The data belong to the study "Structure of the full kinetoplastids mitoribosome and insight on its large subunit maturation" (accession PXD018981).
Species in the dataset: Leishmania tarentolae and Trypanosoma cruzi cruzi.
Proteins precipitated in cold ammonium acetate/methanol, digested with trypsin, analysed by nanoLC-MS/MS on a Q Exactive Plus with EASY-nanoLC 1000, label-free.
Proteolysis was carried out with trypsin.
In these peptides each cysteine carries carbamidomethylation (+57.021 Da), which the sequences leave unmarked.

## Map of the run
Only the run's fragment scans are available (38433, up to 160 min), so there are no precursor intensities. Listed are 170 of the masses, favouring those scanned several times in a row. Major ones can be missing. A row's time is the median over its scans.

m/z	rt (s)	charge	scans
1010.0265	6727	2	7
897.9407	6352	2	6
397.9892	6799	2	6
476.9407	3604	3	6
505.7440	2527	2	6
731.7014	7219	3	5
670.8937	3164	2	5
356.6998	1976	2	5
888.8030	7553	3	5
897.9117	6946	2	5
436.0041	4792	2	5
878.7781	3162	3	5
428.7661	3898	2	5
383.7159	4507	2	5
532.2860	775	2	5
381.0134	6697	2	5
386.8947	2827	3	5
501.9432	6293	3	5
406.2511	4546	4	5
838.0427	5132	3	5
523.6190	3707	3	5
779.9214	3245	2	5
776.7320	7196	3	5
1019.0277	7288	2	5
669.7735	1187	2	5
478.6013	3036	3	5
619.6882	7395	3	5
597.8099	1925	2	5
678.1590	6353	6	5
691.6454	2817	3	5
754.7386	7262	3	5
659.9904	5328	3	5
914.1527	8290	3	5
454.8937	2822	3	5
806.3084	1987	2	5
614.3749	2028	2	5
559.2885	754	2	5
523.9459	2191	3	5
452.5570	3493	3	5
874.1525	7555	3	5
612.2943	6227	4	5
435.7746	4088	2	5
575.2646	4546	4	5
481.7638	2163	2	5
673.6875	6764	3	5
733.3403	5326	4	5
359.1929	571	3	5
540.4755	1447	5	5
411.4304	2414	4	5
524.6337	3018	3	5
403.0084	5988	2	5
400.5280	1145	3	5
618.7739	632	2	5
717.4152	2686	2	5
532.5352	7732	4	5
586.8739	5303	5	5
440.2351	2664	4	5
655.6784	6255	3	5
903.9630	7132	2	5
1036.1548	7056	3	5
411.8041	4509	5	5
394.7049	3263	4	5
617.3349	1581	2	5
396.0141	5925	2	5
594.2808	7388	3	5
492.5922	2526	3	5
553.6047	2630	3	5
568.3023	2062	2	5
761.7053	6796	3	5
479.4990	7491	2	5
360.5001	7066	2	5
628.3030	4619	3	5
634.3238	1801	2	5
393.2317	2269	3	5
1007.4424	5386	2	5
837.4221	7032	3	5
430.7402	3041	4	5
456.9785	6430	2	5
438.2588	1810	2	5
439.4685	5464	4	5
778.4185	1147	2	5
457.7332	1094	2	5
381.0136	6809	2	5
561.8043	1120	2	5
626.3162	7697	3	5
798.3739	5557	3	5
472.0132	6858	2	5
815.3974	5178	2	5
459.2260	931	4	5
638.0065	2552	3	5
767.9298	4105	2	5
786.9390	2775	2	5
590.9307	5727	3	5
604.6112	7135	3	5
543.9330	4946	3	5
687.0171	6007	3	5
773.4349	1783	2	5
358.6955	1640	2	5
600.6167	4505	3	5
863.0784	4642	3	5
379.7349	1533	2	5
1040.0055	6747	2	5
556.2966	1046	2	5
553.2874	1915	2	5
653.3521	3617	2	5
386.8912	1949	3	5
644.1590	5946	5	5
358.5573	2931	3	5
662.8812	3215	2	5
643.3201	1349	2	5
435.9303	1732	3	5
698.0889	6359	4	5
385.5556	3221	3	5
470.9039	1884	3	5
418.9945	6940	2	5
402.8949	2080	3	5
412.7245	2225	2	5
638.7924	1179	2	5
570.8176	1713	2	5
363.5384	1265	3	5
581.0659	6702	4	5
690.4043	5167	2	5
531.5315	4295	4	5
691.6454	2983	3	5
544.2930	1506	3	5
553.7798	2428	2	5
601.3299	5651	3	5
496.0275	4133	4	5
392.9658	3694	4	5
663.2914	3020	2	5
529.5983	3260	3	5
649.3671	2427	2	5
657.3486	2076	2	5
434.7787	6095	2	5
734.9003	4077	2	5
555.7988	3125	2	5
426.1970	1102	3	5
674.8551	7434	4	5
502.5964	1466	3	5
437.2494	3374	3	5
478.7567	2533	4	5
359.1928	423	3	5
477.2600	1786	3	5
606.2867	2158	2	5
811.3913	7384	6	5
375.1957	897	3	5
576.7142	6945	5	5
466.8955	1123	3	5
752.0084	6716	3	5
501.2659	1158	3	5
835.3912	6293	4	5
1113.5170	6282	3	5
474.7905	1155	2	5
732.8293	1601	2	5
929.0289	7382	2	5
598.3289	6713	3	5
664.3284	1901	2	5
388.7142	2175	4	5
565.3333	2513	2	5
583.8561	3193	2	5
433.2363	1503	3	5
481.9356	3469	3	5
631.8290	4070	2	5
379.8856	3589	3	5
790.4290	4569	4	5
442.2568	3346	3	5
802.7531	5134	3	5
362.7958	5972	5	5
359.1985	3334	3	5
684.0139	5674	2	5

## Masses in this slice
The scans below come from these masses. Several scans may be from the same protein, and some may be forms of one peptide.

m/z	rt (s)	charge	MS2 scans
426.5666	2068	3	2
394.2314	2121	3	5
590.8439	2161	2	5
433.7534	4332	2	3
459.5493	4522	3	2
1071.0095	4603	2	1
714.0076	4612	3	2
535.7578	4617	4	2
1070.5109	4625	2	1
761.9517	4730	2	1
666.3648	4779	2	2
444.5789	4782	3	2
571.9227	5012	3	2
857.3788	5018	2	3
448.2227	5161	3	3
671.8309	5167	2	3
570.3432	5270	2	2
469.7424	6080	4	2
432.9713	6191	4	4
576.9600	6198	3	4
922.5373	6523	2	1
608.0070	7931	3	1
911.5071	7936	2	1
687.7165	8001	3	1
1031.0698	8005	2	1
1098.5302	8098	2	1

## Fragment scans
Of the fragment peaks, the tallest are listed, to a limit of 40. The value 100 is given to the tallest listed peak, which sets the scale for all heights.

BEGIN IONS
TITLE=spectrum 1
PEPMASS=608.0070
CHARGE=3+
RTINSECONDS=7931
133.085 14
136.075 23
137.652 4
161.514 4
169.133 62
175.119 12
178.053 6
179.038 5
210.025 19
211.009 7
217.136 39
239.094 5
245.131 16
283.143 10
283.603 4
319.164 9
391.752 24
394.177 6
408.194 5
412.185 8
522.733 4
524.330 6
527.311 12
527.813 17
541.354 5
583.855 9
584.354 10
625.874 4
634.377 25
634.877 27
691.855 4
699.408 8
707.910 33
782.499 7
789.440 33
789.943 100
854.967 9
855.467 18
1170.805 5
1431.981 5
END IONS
Shortlist:
* LMYFTLGVDQLPLRR (confident, 99%)
Protein: Uncharacterized protein (C3747_22g93, A0A2V2XD18, Trypanosoma cruzi)
Peak annotations: 136.075 is imm. Y, 175.119 is y1, 217.136 is a2, 245.131 is b2, 391.752 is y6(2+), 394.177 is internal YFT-H2O, 408.194 is b3, 412.185 is internal YFT, 524.330 is y4-NH3, 527.311 is y9(2+), 541.354 is y4, 583.855 is y10(2+), 584.354 is y10(2+) M+1, 634.377 is y11(2+), 634.877 is y11(2+) M+1, 707.910 is y12(2+), 782.499 is y6, 789.440 is y13(2+), 854.967 is y14(2+), 855.467 is y14(2+) M+1

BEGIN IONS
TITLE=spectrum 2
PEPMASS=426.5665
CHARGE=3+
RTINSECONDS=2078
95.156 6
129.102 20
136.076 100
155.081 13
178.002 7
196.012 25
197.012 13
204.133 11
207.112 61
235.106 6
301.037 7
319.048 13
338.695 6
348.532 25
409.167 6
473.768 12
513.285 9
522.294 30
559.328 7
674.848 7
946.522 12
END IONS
Shortlist:
* AYPGNTTKIQGK (probable, 90%)
Protein: Uncharacterized protein (C3747_22g93, A0A2V2XD18, Trypanosoma cruzi)
Peak annotations: 129.102 is y1-H2O, 136.076 is imm. Y, 155.081 is internal PG, 204.133 is y2, 207.112 is a2, 235.106 is b2, 348.532 is y10(3+), 473.768 is y9(2+), 513.285 is y10-H2O(2+), 522.294 is y10(2+), 946.522 is y9

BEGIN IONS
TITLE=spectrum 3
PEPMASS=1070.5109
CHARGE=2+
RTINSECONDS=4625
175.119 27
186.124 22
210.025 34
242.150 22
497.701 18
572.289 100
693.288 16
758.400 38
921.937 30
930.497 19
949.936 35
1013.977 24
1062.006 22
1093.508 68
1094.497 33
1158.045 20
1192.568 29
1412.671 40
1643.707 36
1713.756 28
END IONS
Shortlist:
* IQGKADDGYVGYDSVPYHR (confident, 99%)
Protein: Uncharacterized protein (C3747_22g93, A0A2V2XD18, Trypanosoma cruzi)
Peak annotations: 175.119 is y1, 186.124 is internal GK, 242.150 is b2, 572.289 is y4, 758.400 is y6, 949.936 is y17(2+), 1013.977 is y18(2+), 1062.006 is p-NH3(2+), 1093.508 is y9, 1192.568 is y10, 1412.671 is y12, 1713.756 is y15

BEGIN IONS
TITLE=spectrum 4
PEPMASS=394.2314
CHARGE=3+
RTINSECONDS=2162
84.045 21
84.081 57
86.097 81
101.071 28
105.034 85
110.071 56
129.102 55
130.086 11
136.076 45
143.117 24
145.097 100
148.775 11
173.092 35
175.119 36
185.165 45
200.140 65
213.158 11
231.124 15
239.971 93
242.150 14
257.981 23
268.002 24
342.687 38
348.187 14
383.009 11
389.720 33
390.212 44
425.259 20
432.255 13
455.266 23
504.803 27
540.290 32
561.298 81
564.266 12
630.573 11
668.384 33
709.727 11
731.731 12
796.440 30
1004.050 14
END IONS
Shortlist:
* TAVIQKDLHR (confident, 99%)
Protein: Uncharacterized protein (C3747_22g93, A0A2V2XD18, Trypanosoma cruzi)
Peak annotations: 84.045 is imm. Q-NH3, 84.081 is imm. K-NH3, 86.097 is imm. L/I, 101.071 is imm. Q, 110.071 is imm. H, 145.097 is a2, 173.092 is b2, 175.119 is y1, 389.720 is y6-H2O(2+), 390.212 is y6-NH3(2+), 425.259 is y3, 455.266 is y7(2+), 504.803 is y8(2+), 540.290 is y4, 668.384 is y5, 796.440 is y6

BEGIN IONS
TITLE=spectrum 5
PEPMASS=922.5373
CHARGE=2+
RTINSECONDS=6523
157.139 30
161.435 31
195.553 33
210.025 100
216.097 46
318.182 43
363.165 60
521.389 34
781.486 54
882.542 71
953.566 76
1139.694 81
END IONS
Shortlist:
* NTFLTKSVATPPISVIR (probable, 90%)
Protein: Uncharacterized protein (C3747_22g93, A0A2V2XD18, Trypanosoma cruzi)
Peak annotations: 216.097 is b2, 363.165 is b3, 781.486 is y7, 882.542 is y8, 953.566 is y9, 1139.694 is y11

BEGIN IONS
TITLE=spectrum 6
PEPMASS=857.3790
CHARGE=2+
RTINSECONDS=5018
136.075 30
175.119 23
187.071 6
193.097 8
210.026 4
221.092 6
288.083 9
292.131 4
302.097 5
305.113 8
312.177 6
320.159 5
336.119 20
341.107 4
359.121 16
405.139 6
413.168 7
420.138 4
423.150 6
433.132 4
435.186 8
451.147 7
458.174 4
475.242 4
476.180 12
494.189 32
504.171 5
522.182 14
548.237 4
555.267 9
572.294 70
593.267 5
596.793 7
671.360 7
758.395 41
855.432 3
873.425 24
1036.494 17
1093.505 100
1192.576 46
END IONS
Compared with scan 3, the neutral mass is about 426.26 Da lighter. The peaks in common include scan 3's y1, y4, y6, y9 and y10.
Shortlist:
* ADDGYVGYDSVPYHR (confident, 99%)
Protein: Uncharacterized protein (C3747_22g93, A0A2V2XD18, Trypanosoma cruzi)
Peak annotations: 136.075 is imm. Y, 175.119 is y1, 187.071 is b2, 193.097 is internal GY-CO, 221.092 is internal GY, 288.083 is internal DDG, 302.097 is b3, 312.177 is y2, 320.159 is internal GYV, 336.119 is internal DGY, 341.107 is b4-H2O, 359.121 is b4, 423.150 is internal GYDS, 435.186 is internal DGYV, 451.147 is internal DDGY, 475.242 is y3, 494.189 is a5, 504.171 is b5-H2O, 522.182 is b5, 555.267 is y4-NH3, 572.294 is y4, 596.793 is y10(2+), 671.360 is y5, 758.395 is y6, 873.425 is y7, 1036.494 is y8, 1093.505 is y9, 1192.576 is y10

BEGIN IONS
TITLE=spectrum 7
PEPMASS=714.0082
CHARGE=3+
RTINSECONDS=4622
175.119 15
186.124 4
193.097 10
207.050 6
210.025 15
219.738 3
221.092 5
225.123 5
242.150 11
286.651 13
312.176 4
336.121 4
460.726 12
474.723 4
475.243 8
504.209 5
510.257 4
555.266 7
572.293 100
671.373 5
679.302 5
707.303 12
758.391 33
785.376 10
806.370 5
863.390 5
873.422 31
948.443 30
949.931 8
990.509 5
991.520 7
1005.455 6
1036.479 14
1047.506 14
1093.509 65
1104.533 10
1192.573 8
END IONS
Same neutral mass as scan 3, at another charge and at about the same time. The peaks in common include that scan's b2, y1, y4, y6, y9, y10 and y17(2+).
Shortlist:
* IQGKADDGYVGYDSVPYHR (confident, 99%)
Protein: Uncharacterized protein (C3747_22g93, A0A2V2XD18, Trypanosoma cruzi)
Peak annotations: 175.119 is y1, 186.124 is internal GK, 193.097 is internal GY-CO, 221.092 is internal GY, 225.123 is b2-NH3, 242.150 is b2, 286.651 is y4(2+), 312.176 is y2, 336.121 is internal DGY, 474.723 is b9(2+), 475.243 is y3, 555.266 is y4-NH3, 572.293 is y4, 671.373 is y5, 758.391 is y6, 785.376 is b8, 873.422 is y7, 948.443 is b9, 949.931 is y17(2+), 1005.455 is y18-NH3(2+), 1036.479 is y8, 1047.506 is b10, 1093.509 is y9, 1104.533 is b11, 1192.573 is y10

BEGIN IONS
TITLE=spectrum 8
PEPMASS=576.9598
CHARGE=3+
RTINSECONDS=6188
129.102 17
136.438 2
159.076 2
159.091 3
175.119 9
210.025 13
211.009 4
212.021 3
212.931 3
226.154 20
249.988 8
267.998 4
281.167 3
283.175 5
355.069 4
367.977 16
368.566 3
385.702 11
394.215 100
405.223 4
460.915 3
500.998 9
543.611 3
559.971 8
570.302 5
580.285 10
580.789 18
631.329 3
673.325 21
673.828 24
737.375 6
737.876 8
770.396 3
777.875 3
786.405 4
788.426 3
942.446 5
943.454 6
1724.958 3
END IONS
Shortlist:
* TGPKWWADPERMVR (confident, 99%)
Protein: Uncharacterized protein (C3747_22g93, A0A2V2XD18, Trypanosoma cruzi)
Peak annotations: 159.076 is b2, 159.091 is imm. W, 175.119 is y1, 226.154 is internal PK, 281.167 is y4(2+), 283.175 is internal GPK, 385.702 is y6-NH3(2+), 394.215 is y6(2+), 405.223 is y3, 570.302 is b5, 580.285 is y9(2+), 673.325 is y10(2+), 673.828 is y10(2+) M+1, 737.375 is y11(2+), 737.876 is y11(2+) M+1, 770.396 is y6-NH3, 777.875 is b13(2+), 942.446 is b8, 943.454 is b8 M+1

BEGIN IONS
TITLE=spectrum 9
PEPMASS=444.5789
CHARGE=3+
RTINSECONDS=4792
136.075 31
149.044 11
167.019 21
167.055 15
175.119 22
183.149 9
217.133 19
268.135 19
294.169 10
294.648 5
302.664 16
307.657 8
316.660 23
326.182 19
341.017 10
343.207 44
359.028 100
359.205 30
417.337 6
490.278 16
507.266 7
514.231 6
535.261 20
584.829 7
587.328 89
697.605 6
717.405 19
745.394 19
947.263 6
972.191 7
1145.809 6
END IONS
Shortlist:
* YNRTPLPFPAR (confident, 99%)
Protein: Uncharacterized protein (C3747_22g93, A0A2V2XD18, Trypanosoma cruzi)
Peak annotations: 136.075 is imm. Y, 175.119 is y1, 268.135 is b4(2+), 294.169 is y5(2+), 307.657 is b5-H2O(2+), 316.660 is b5(2+), 326.182 is y3-NH3, 343.207 is y3, 490.278 is y4, 507.266 is a4, 535.261 is b4, 584.829 is y10(2+), 587.328 is y5, 717.405 is a6, 745.394 is b6

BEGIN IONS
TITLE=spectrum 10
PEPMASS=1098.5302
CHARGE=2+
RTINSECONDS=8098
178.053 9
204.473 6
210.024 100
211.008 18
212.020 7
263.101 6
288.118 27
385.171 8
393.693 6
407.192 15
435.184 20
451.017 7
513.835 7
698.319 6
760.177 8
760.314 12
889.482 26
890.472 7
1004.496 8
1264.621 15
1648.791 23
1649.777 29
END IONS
Shortlist:
* TADFIPGETPYDPLAEFANK (probable, 90%)
Protein: Pseudouridine synthase RsuA/RluA-like domain-containing protein (ECC02_001858, A0A7J6YE69, Trypanosoma cruzi)
Peak annotations: 288.118 is b3, 385.171 is internal PGET, 407.192 is a4, 435.184 is b4, 889.482 is y8, 1004.496 is y9, 1264.621 is y11, 1648.791 is y15

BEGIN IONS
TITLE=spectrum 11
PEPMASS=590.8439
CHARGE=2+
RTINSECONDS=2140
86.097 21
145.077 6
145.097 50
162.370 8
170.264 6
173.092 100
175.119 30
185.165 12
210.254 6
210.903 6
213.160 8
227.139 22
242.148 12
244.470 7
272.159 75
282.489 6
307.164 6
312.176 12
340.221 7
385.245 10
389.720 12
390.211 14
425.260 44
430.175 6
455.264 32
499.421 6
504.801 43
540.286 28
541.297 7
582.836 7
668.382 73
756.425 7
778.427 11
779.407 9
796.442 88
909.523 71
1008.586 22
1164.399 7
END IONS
The same neutral mass as scan 4, in a different charge state and at about the same time. The peaks in common include that scan's b2, y1, y3, y4, y5, y6, y7(2+) and y8(2+).
Shortlist:
* TAVIQKDLHR (confident, 99%)
Protein: Uncharacterized protein (C3747_22g93, A0A2V2XD18, Trypanosoma cruzi)
Peak annotations: 86.097 is imm. L/I, 145.097 is a2, 173.092 is b2, 175.119 is y1, 185.165 is internal VI-CO, 213.160 is internal VI, 242.148 is internal IQ, 272.159 is b3, 312.176 is y2, 385.245 is b4, 389.720 is y6-H2O(2+), 390.211 is y6-NH3(2+), 425.260 is y3, 455.264 is y7(2+), 504.801 is y8(2+), 540.286 is y4, 668.382 is y5, 756.425 is b7, 778.427 is y6-H2O, 779.407 is y6-NH3, 796.442 is y6, 909.523 is y7, 1008.586 is y8

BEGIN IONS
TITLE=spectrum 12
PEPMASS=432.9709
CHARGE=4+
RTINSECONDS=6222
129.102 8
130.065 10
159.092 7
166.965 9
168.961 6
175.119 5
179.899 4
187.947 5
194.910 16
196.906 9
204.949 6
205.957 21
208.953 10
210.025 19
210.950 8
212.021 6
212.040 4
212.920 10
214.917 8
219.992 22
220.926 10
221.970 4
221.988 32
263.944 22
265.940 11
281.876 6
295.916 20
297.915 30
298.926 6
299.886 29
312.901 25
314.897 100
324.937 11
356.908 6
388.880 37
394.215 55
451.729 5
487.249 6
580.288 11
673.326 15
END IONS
The same neutral mass as scan 8, at another charge. The peaks in common include that scan's y1, y6(2+), y9(2+) and y10(2+).
Shortlist:
* TGPKWWADPERMVR (probable, 90%)
Protein: Uncharacterized protein (C3747_22g93, A0A2V2XD18, Trypanosoma cruzi)
Peak annotations: 159.092 is imm. W, 175.119 is y1, 394.215 is y6(2+), 451.729 is y7(2+), 487.249 is y8(2+), 580.288 is y9(2+), 673.326 is y10(2+)

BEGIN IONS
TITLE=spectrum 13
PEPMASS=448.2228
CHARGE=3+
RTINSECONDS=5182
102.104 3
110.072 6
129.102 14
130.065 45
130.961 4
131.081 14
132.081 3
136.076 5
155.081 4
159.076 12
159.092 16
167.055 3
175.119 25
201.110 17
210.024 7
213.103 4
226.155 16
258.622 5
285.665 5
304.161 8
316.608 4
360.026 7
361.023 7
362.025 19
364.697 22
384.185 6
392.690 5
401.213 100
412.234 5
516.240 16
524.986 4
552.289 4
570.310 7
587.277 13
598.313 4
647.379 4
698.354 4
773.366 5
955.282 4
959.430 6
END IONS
Against scan 12, the neutral mass is about 386.21 Da lighter. Recurring here: that scan's y1. Shifted by that mass, divided by the ion's charge: scan 12's y6(2+) to 201.110 (y3(2+) here), y7(2+) to 258.622 (y4(2+) here).
Shortlist:
* TGPKWWADPER (confident, 99%)
Protein: Uncharacterized protein (C3747_22g93, A0A2V2XD18, Trypanosoma cruzi)
Peak annotations: 131.081 is a2, 155.081 is internal GP, 159.076 is b2, 159.092 is imm. W, 175.119 is y1, 201.110 is y3(2+), 226.155 is internal PK, 258.622 is y4(2+), 304.161 is y2, 384.185 is y3-NH3, 401.213 is y3, 412.234 is internal PKW, 516.240 is y4, 552.289 is b5-H2O, 587.277 is y5, 598.313 is internal PKWW, 959.430 is y7

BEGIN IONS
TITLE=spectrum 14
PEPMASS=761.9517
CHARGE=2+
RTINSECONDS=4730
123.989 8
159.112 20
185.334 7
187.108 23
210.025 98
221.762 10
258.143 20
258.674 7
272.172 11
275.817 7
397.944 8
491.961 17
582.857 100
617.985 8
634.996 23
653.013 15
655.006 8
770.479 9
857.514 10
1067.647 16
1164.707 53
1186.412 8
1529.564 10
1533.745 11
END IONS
Shortlist:
* SVATPPISVIRTGPK (probable, 90%)
Protein: Uncharacterized protein (C3747_22g93, A0A2V2XD18, Trypanosoma cruzi)
Peak annotations: 159.112 is a2, 187.108 is b2, 258.143 is b3, 582.857 is y11(2+), 770.479 is y7, 857.514 is y8, 1067.647 is y10, 1164.707 is y11

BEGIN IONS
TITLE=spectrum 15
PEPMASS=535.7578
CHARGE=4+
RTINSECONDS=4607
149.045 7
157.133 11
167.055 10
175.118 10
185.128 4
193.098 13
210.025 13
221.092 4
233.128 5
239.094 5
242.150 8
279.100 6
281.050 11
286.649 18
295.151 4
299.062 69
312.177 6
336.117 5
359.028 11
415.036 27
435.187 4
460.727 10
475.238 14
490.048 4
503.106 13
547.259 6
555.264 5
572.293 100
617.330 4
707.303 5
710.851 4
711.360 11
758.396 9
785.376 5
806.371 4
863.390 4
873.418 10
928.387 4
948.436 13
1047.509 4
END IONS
Same neutral mass as scan 7, in a different charge state and at about the same time. Recurring here: that scan's b10, y1, y2, y3, y4, y4(2+), y6 and y7.
Shortlist:
* IQGKADDGYVGYDSVPYHR (confident, 99%)
Protein: Uncharacterized protein (C3747_22g93, A0A2V2XD18, Trypanosoma cruzi)
Peak annotations: 175.118 is y1, 193.098 is internal GY-CO, 221.092 is internal GY, 242.150 is b2, 286.649 is y4(2+), 295.151 is y2-NH3, 312.177 is y2, 336.117 is internal DGY, 435.187 is internal DGYV, 475.238 is y3, 547.259 is y9(2+), 555.264 is y4-NH3, 572.293 is y4, 758.396 is y6, 785.376 is b8, 873.418 is y7, 948.436 is b9, 1047.509 is b10

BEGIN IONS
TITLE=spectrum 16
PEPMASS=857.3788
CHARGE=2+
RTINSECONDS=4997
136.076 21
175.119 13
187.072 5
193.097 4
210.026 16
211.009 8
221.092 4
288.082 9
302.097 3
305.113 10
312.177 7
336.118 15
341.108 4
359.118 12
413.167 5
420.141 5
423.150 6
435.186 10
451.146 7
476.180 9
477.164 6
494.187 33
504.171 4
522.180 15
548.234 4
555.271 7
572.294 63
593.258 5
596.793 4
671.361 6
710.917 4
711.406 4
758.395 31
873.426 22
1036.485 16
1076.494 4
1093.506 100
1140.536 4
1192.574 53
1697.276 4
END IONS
The same precursor as scan 6 and at about the same time. Shared peaks include that scan's y4, y5, y6, y7, y8, y9, y10 and y10(2+).
Shortlist:
* ADDGYVGYDSVPYHR (confident, 99%)
Protein: Uncharacterized protein (C3747_22g93, A0A2V2XD18, Trypanosoma cruzi)
Peak annotations: 136.076 is imm. Y, 175.119 is y1, 187.072 is b2, 193.097 is internal GY-CO, 221.092 is internal GY, 288.082 is internal DDG, 302.097 is b3, 312.177 is y2, 336.118 is internal DGY, 341.108 is b4-H2O, 359.118 is b4, 423.150 is internal GYDS, 435.186 is internal DGYV, 451.146 is internal DDGY, 494.187 is a5, 504.171 is b5-H2O, 522.180 is b5, 555.271 is y4-NH3, 572.294 is y4, 596.793 is y10(2+), 671.361 is y5, 758.395 is y6, 873.426 is y7, 1036.485 is y8, 1093.506 is y9, 1192.574 is y10

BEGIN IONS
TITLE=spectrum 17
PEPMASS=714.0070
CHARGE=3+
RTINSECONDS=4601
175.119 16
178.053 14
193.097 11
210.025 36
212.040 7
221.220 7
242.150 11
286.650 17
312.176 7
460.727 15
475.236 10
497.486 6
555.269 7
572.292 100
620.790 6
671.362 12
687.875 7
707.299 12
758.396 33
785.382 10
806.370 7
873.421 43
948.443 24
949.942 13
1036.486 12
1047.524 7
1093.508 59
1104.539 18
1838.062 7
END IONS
Same neutral mass as scan 15, in a different charge state and at about the same time. Recurring here: scan 15's b10, y1, y2, y3, y4, y4(2+), y6 and y7.
Shortlist:
* IQGKADDGYVGYDSVPYHR (confident, 99%)
Protein: Uncharacterized protein (C3747_22g93, A0A2V2XD18, Trypanosoma cruzi)
Peak annotations: 175.119 is y1, 242.150 is b2, 286.650 is y4(2+), 312.176 is y2, 475.236 is y3, 555.269 is y4-NH3, 572.292 is y4, 671.362 is y5, 758.396 is y6, 785.382 is b8, 873.421 is y7, 948.443 is b9, 949.942 is y17(2+), 1036.486 is y8, 1047.524 is b10, 1093.508 is y9, 1104.539 is b11

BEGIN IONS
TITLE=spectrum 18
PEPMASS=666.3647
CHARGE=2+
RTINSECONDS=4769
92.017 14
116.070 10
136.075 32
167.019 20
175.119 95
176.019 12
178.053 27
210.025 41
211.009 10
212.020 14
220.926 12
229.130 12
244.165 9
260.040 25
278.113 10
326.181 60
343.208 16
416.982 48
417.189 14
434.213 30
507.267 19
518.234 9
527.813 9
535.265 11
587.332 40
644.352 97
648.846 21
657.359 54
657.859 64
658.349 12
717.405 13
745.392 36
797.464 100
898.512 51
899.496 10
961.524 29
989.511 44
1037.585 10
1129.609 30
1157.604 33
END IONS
The same neutral mass as scan 9, in a different charge state and at about the same time. Recurring here: that scan's b4, b6, y1, y3 and y5.
Shortlist:
* YNRTPLPFPAR (confident, 99%)
Protein: Uncharacterized protein (C3747_22g93, A0A2V2XD18, Trypanosoma cruzi)
Peak annotations: 136.075 is imm. Y, 175.119 is y1, 229.130 is y2-NH3, 278.113 is b2, 326.181 is y3-NH3, 343.208 is y3, 417.189 is b3-NH3, 434.213 is b3, 507.267 is a4, 518.234 is b4-NH3, 527.813 is y9(2+), 535.265 is b4, 587.332 is y5, 657.359 is p-H2O(2+), 657.859 is p-H2O(2+) M+1, 717.405 is a6, 745.392 is b6, 797.464 is y7, 898.512 is y8, 961.524 is a8, 989.511 is b8, 1037.585 is y9-NH3, 1129.609 is a10, 1157.604 is b10

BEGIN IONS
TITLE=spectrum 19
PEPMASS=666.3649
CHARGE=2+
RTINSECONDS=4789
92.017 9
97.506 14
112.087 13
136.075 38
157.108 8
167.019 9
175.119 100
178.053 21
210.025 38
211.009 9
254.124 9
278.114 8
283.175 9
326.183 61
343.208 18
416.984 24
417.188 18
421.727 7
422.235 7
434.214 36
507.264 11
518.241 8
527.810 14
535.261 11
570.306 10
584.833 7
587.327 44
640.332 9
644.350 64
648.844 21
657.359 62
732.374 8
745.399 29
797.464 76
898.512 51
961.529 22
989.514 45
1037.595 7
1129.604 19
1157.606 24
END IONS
The same neutral mass as scan 9, in a different charge state and at about the same time. Shared peaks include that scan's b4, b6, y1, y3, y5 and y10(2+).
Shortlist:
* YNRTPLPFPAR (confident, 99%)
Protein: Uncharacterized protein (C3747_22g93, A0A2V2XD18, Trypanosoma cruzi)
Peak annotations: 112.087 is imm. R-NH3, 136.075 is imm. Y, 157.108 is y1-H2O, 175.119 is y1, 278.114 is b2, 326.183 is y3-NH3, 343.208 is y3, 417.188 is b3-NH3, 421.727 is b7(2+), 434.214 is b3, 507.264 is a4, 527.810 is y9(2+), 535.261 is b4, 570.306 is y5-NH3, 584.833 is y10(2+), 587.327 is y5, 657.359 is p-H2O(2+), 745.399 is b6, 797.464 is y7, 898.512 is y8, 961.529 is a8, 989.514 is b8, 1037.595 is y9-NH3, 1157.606 is b10

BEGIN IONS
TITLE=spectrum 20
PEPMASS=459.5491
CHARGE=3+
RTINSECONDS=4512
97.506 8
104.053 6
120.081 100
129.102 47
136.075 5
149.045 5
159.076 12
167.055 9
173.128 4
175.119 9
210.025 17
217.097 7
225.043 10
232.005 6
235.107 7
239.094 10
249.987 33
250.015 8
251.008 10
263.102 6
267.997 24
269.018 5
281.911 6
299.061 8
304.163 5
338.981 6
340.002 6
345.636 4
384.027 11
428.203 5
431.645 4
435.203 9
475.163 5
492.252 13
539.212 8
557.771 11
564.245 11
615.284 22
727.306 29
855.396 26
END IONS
Shortlist:
* FDMKKYEMER (confident, 99%)
Protein: Uncharacterized protein (C4B63_14g178, A0A2V2VRE3, Trypanosoma cruzi)
Peak annotations: 104.053 is imm. M, 120.081 is imm. F, 136.075 is imm. Y, 175.119 is y1, 235.107 is a2, 263.102 is b2, 304.163 is y2, 428.203 is y6(2+), 435.203 is y3, 492.252 is y7(2+), 557.771 is y8(2+), 564.245 is y4, 615.284 is y9(2+), 727.306 is y5, 855.396 is y6

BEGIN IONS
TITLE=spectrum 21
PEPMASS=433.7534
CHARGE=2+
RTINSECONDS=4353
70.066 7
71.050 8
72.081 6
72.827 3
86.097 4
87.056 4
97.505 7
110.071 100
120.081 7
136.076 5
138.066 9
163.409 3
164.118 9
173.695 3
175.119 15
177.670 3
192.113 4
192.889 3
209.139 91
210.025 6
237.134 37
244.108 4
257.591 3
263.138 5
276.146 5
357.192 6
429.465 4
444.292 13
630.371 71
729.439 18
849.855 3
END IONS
Shortlist:
* HVWGLVR (likely, 80%)
Protein: Uncharacterized protein (C3747_22g93, A0A2V2XD18, Trypanosoma cruzi), if the peptide is right
Peak annotations: 72.081 is imm. V, 86.097 is imm. L/I, 110.071 is imm. H, 175.119 is y1, 209.139 is a2, 237.134 is b2, 244.108 is internal WG, 357.192 is internal WGL, 444.292 is y4, 630.371 is y5, 729.439 is y6

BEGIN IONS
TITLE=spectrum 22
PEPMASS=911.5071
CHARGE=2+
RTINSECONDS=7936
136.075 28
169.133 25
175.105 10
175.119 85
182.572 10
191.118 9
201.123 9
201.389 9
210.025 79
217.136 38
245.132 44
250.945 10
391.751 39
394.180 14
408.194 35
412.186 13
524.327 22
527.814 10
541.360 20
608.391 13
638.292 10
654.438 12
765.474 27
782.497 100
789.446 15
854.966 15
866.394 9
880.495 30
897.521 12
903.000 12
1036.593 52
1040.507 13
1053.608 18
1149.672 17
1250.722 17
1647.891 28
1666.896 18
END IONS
Same neutral mass as scan 1, at another charge and at about the same time. The peaks in common include scan 1's b2, b3, y1, y4, y6, y13(2+) and y14(2+).
Shortlist:
* LMYFTLGVDQLPLRR (confident, 99%)
Protein: Uncharacterized protein (C3747_22g93, A0A2V2XD18, Trypanosoma cruzi)
Peak annotations: 136.075 is imm. Y, 175.119 is y1, 217.136 is a2, 245.132 is b2, 408.194 is b3, 412.186 is internal YFT, 524.327 is y4-NH3, 541.360 is y4, 638.292 is b5-H2O, 654.438 is y5, 765.474 is y6-NH3, 782.497 is y6, 789.446 is y13(2+), 854.966 is y14(2+), 880.495 is y7-NH3, 897.521 is y7, 903.000 is p-NH3(2+), 1036.593 is y9-NH3, 1040.507 is b9, 1053.608 is y9, 1149.672 is y10-NH3, 1250.722 is y11-NH3, 1647.891 is b14

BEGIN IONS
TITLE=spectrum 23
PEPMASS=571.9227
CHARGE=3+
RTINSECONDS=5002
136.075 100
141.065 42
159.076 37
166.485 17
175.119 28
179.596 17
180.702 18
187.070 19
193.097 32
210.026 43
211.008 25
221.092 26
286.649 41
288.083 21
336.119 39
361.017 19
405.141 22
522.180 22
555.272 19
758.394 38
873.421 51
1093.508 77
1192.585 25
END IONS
The same neutral mass as scan 6, in a different charge state and at about the same time. Recurring here: scan 6's b2, b5, y1, y6, y7, y9 and y10.
Shortlist:
* ADDGYVGYDSVPYHR (confident, 99%)
Protein: Uncharacterized protein (C3747_22g93, A0A2V2XD18, Trypanosoma cruzi)
Peak annotations: 136.075 is imm. Y, 159.076 is a2, 175.119 is y1, 187.070 is b2, 193.097 is internal GY-CO, 221.092 is internal GY, 286.649 is y4(2+), 288.083 is internal DDG, 336.119 is internal DGY, 522.180 is b5, 555.272 is y4-NH3, 758.394 is y6, 873.421 is y7, 1093.508 is y9, 1192.585 is y10

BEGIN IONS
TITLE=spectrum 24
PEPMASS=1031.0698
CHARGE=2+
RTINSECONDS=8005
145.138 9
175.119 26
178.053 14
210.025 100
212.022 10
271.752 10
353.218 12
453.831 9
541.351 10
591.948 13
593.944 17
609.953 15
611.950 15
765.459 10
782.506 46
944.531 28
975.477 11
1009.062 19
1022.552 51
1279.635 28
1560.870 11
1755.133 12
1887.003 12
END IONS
Relative to scan 22, the neutral mass is about 239.13 Da heavier. The peaks in common include scan 22's y1, y4 and y6. Shifted by that mass: that scan's b9 to 1279.635 (b11 here), b14 to 1887.003 (b16 here).
Shortlist:
* [-17.0265]-QKLMYFTLGVDQLPLRR (probable, 90%)
Protein: Uncharacterized protein (C3747_22g93, A0A2V2XD18, Trypanosoma cruzi)
Peak annotations: 175.119 is y1, 353.218 is b3, 541.351 is y4, 765.459 is y6-NH3, 782.506 is y6, 1022.552 is p-NH3(2+), 1279.635 is b11, 1560.870 is y13-NH3, 1887.003 is b16

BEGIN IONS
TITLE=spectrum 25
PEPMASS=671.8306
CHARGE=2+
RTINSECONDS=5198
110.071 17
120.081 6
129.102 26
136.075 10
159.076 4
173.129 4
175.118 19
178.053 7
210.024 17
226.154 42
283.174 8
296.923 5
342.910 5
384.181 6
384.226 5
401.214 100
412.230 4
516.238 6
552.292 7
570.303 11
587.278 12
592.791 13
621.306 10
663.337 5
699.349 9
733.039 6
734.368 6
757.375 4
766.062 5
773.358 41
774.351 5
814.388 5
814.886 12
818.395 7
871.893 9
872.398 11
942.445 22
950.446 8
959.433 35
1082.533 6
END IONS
Same neutral mass as scan 13, in a different charge state and at about the same time. Recurring here: scan 13's b2, y1, y3, y4, y5 and y7.
Shortlist:
* TGPKWWADPER (confident, 99%)
Protein: Uncharacterized protein (C3747_22g93, A0A2V2XD18, Trypanosoma cruzi)
Peak annotations: 159.076 is b2, 175.118 is y1, 226.154 is internal PK, 283.174 is internal GPK, 384.226 is b4, 401.214 is y3, 412.230 is internal PKW, 516.238 is y4, 552.292 is b5-H2O, 570.303 is b5, 587.278 is y5, 592.791 is y9(2+), 621.306 is y10(2+), 773.358 is y6, 942.445 is b8, 959.433 is y7

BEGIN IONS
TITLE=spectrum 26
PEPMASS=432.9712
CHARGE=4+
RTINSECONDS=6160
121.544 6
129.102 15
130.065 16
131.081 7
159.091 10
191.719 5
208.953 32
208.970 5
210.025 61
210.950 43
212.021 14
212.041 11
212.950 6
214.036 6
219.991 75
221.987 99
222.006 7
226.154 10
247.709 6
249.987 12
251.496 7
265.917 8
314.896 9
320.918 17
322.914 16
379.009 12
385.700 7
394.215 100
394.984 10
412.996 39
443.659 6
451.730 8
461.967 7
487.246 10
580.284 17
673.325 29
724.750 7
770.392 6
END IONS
The same precursor as scan 12. The peaks in common include scan 12's y6(2+), y7(2+), y8(2+), y9(2+) and y10(2+).
Shortlist:
* TGPKWWADPERMVR (probable, 90%)
Protein: Uncharacterized protein (C3747_22g93, A0A2V2XD18, Trypanosoma cruzi)
Peak annotations: 131.081 is a2, 159.091 is imm. W, 385.700 is y6-NH3(2+), 394.215 is y6(2+), 451.730 is y7(2+), 487.246 is y8(2+), 580.284 is y9(2+), 673.325 is y10(2+), 770.392 is y6-NH3

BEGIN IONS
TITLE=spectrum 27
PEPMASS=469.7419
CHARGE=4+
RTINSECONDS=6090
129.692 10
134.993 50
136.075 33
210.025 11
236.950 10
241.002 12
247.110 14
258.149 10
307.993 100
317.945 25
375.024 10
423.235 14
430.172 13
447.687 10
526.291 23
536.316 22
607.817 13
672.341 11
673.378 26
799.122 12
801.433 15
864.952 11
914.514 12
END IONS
Shortlist:
* IQYQEYHLQHLFTR (confident, 99%)
Protein: Uncharacterized protein (C3747_22g93, A0A2V2XD18, Trypanosoma cruzi)
Peak annotations: 136.075 is imm. Y, 423.235 is y3, 430.172 is internal EYH, 526.291 is y8(2+), 536.316 is y4, 607.817 is y9(2+), 672.341 is y10(2+), 673.378 is y5, 801.433 is y6, 914.514 is y7

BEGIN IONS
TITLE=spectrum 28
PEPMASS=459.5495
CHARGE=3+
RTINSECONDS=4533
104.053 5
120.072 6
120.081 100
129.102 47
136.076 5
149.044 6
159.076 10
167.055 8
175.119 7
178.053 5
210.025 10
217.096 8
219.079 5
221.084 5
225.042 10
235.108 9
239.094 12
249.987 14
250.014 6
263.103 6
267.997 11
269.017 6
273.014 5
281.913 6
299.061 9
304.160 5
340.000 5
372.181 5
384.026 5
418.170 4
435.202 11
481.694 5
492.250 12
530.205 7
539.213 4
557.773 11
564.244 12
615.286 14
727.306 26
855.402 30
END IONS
The same precursor as scan 20 and at about the same time. Shared peaks include scan 20's y2, y3, y4, y5, y6, y7(2+), y8(2+) and y9(2+).
Shortlist:
* FDMKKYEMER (confident, 99%)
Protein: Uncharacterized protein (C4B63_14g178, A0A2V2VRE3, Trypanosoma cruzi)
Peak annotations: 104.053 is imm. M, 120.081 is imm. F, 136.076 is imm. Y, 175.119 is y1, 235.108 is a2, 263.103 is b2, 304.160 is y2, 372.181 is y8(3+), 418.170 is y3-NH3, 435.202 is y3, 492.250 is y7(2+), 557.773 is y8(2+), 564.244 is y4, 615.286 is y9(2+), 727.306 is y5, 855.402 is y6

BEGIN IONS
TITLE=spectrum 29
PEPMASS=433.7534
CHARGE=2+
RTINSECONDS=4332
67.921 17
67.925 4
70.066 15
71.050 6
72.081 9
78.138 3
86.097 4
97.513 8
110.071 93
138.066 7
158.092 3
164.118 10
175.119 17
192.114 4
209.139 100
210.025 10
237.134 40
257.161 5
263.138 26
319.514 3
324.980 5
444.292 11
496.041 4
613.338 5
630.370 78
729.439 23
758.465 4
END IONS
Shortlist:
* HVWGLVR (probable, 85%)
Protein: Uncharacterized protein (C3747_22g93, A0A2V2XD18, Trypanosoma cruzi)
Peak annotations: 72.081 is imm. V, 86.097 is imm. L/I, 110.071 is imm. H, 158.092 is y1-NH3, 175.119 is y1, 209.139 is a2, 237.134 is b2, 257.161 is y2-NH3, 444.292 is y4, 613.338 is y5-NH3, 630.370 is y5, 729.439 is y6

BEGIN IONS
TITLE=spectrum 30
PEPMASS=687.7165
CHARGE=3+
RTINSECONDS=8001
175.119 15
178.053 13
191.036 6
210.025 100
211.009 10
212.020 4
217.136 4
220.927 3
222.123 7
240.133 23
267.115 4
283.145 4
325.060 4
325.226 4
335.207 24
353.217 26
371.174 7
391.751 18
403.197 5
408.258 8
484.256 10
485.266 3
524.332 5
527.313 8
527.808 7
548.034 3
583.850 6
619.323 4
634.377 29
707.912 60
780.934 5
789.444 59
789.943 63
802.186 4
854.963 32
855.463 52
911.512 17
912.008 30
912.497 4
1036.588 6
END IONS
Against scan 22, this peptide measures about 239.13 Da heavier. The peaks in common include that scan's y1, y13(2+) and y14(2+). Shifted by that mass: scan 22's b2 to 484.256 (b4 here).
Shortlist:
* [-17.0265]-QKLMYFTLGVDQLPLRR (confident, 99%)
Protein: Uncharacterized protein (C3747_22g93, A0A2V2XD18, Trypanosoma cruzi)
Peak annotations: 175.119 is y1, 222.123 is b2-H2O, 240.133 is b2, 325.226 is a3, 335.207 is b3-H2O, 353.217 is b3, 391.751 is y6(2+), 484.256 is b4, 524.332 is y4-NH3, 527.313 is y9(2+), 583.850 is y10(2+), 634.377 is y11(2+), 707.912 is y12(2+), 780.934 is y13-NH3(2+), 789.444 is y13(2+), 789.943 is y13(2+) M+1, 854.963 is y14(2+), 855.463 is y14(2+) M+1, 911.512 is y15(2+), 912.008 is y15(2+) M+1, 1036.588 is y9-NH3

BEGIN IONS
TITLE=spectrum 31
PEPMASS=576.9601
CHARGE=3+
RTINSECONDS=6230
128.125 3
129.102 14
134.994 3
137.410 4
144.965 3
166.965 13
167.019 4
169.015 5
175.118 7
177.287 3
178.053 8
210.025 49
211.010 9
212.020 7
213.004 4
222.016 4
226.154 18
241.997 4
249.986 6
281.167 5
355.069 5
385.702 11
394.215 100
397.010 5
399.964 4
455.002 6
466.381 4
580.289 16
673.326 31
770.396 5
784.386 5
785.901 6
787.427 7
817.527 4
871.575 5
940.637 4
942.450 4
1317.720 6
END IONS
The same precursor as scan 8. Recurring here: scan 8's b8, y1, y4(2+), y6(2+), y9(2+) and y10(2+).
Shortlist:
* TGPKWWADPERMVR (probable, 90%)
Protein: Uncharacterized protein (C3747_22g93, A0A2V2XD18, Trypanosoma cruzi)
Peak annotations: 175.118 is y1, 226.154 is internal PK, 281.167 is y4(2+), 385.702 is y6-NH3(2+), 394.215 is y6(2+), 580.289 is y9(2+), 673.326 is y10(2+), 770.396 is y6-NH3, 785.901 is y12(2+), 787.427 is y6, 942.450 is b8

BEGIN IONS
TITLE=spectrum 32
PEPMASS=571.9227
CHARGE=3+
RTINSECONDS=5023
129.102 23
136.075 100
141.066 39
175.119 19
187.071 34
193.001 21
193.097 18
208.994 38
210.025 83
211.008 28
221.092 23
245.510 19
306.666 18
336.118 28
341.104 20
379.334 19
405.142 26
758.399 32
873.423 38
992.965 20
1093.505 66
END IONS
The same precursor as scan 23 and at about the same time. The peaks in common include scan 23's b2, y1, y6, y7 and y9.
Shortlist:
* ADDGYVGYDSVPYHR (probable, 90%)
Protein: Uncharacterized protein (C3747_22g93, A0A2V2XD18, Trypanosoma cruzi)
Peak annotations: 136.075 is imm. Y, 175.119 is y1, 187.071 is b2, 193.097 is internal GY-CO, 221.092 is internal GY, 336.118 is internal DGY, 758.399 is y6, 873.423 is y7, 1093.505 is y9

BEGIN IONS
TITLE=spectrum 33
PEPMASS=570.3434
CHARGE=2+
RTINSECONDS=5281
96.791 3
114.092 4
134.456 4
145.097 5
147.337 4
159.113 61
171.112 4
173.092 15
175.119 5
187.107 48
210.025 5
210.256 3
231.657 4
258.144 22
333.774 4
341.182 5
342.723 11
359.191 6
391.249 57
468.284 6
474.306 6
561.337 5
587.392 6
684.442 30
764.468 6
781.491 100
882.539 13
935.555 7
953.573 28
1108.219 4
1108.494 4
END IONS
Compared with scan 14, this peptide measures about 383.22 Da lighter. The peaks in common include that scan's b2 and b3. Shifted by that mass, divided by the ion's charge: that scan's y8 to 474.306 (y4 here), y10 to 684.442 (y6 here), y11 to 781.491 (y7 here), y11(2+) to 391.249 (y7(2+) here).
Shortlist:
* SVATPPISVIR (confident, 99%)
Protein: Uncharacterized protein (C3747_22g93, A0A2V2XD18, Trypanosoma cruzi)
Peak annotations: 145.097 is internal AT-CO, 159.113 is a2, 171.112 is internal VA, 173.092 is internal AT, 175.119 is y1, 187.107 is b2, 258.144 is b3, 341.182 is b4-H2O, 342.723 is y6(2+), 359.191 is b4, 391.249 is y7(2+), 468.284 is y9-H2O(2+), 474.306 is y4, 561.337 is p-H2O(2+), 587.392 is y5, 684.442 is y6, 764.468 is y7-NH3, 781.491 is y7, 882.539 is y8, 935.555 is y9-H2O, 953.573 is y9

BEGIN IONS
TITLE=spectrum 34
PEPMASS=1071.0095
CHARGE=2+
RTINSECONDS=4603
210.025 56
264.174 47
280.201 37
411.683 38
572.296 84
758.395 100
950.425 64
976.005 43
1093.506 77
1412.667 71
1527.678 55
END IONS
Shortlist:
* IQGKADDGYVGYDSVPYHR selected as M+1 (probable, 90%)
Protein: Uncharacterized protein (C3747_22g93, A0A2V2XD18, Trypanosoma cruzi)
Peak annotations: 572.296 is y4, 758.395 is y6, 1093.506 is y9, 1412.667 is y12, 1527.678 is y13

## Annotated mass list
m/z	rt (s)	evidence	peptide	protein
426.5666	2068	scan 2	AYPGNTTKIQGK	Uncharacterized protein (A0A2V2XD18)
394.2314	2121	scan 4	TAVIQKDLHR	Uncharacterized protein (A0A2V2XD18)
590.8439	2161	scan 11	TAVIQKDLHR	Uncharacterized protein (A0A2V2XD18)
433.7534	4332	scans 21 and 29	HVWGLVR	Uncharacterized protein (A0A2V2XD18)
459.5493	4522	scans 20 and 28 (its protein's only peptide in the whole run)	FDMKKYEMER	Uncharacterized protein (A0A2V2VRE3) (rests on one peptide)
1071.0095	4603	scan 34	IQGKADDGYVGYDSVPYHR selected as M+1	Uncharacterized protein (A0A2V2XD18)
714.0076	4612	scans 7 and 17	IQGKADDGYVGYDSVPYHR	Uncharacterized protein (A0A2V2XD18)
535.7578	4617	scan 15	IQGKADDGYVGYDSVPYHR	Uncharacterized protein (A0A2V2XD18)
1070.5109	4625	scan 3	IQGKADDGYVGYDSVPYHR	Uncharacterized protein (A0A2V2XD18)
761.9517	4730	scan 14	SVATPPISVIRTGPK	Uncharacterized protein (A0A2V2XD18)
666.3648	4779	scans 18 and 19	YNRTPLPFPAR	Uncharacterized protein (A0A2V2XD18)
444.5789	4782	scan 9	YNRTPLPFPAR	Uncharacterized protein (A0A2V2XD18)
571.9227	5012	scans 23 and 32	ADDGYVGYDSVPYHR	Uncharacterized protein (A0A2V2XD18)
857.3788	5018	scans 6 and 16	ADDGYVGYDSVPYHR	Uncharacterized protein (A0A2V2XD18)
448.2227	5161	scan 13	TGPKWWADPER	Uncharacterized protein (A0A2V2XD18)
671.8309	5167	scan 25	TGPKWWADPER	Uncharacterized protein (A0A2V2XD18)
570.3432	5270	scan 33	SVATPPISVIR	Uncharacterized protein (A0A2V2XD18)
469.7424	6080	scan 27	IQYQEYHLQHLFTR	Uncharacterized protein (A0A2V2XD18)
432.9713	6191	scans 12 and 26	TGPKWWADPERMVR	Uncharacterized protein (A0A2V2XD18)
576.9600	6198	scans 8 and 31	TGPKWWADPERMVR	Uncharacterized protein (A0A2V2XD18)
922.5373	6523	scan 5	NTFLTKSVATPPISVIR	Uncharacterized protein (A0A2V2XD18)
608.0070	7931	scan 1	LMYFTLGVDQLPLRR	Uncharacterized protein (A0A2V2XD18)
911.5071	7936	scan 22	LMYFTLGVDQLPLRR	Uncharacterized protein (A0A2V2XD18)
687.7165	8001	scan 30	[-17.0265]-QKLMYFTLGVDQLPLRR	Uncharacterized protein (A0A2V2XD18)
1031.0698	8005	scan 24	[-17.0265]-QKLMYFTLGVDQLPLRR	Uncharacterized protein (A0A2V2XD18)
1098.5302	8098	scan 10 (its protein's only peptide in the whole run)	TADFIPGETPYDPLAEFANK	Pseudouridine synthase RsuA/RluA-like domain-containing protein (A0A7J6YE69) (rests on one peptide)

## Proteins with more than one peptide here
- Scans 1, 2, 3, 4, 5, 6, 7, 8, 9, 11, 12, 13, 14, 15, 16, 17, 18, 19, 22, 23, 24, 25, 26, 27, 29, 30, 31, 32, 33 and 34: 14 peptides of Uncharacterized protein (C3747_22g93, A0A2V2XD18, Trypanosoma cruzi). These scans cover residues 10-67 and 98-156 of its 163 residues. Scan 21 may belong here too.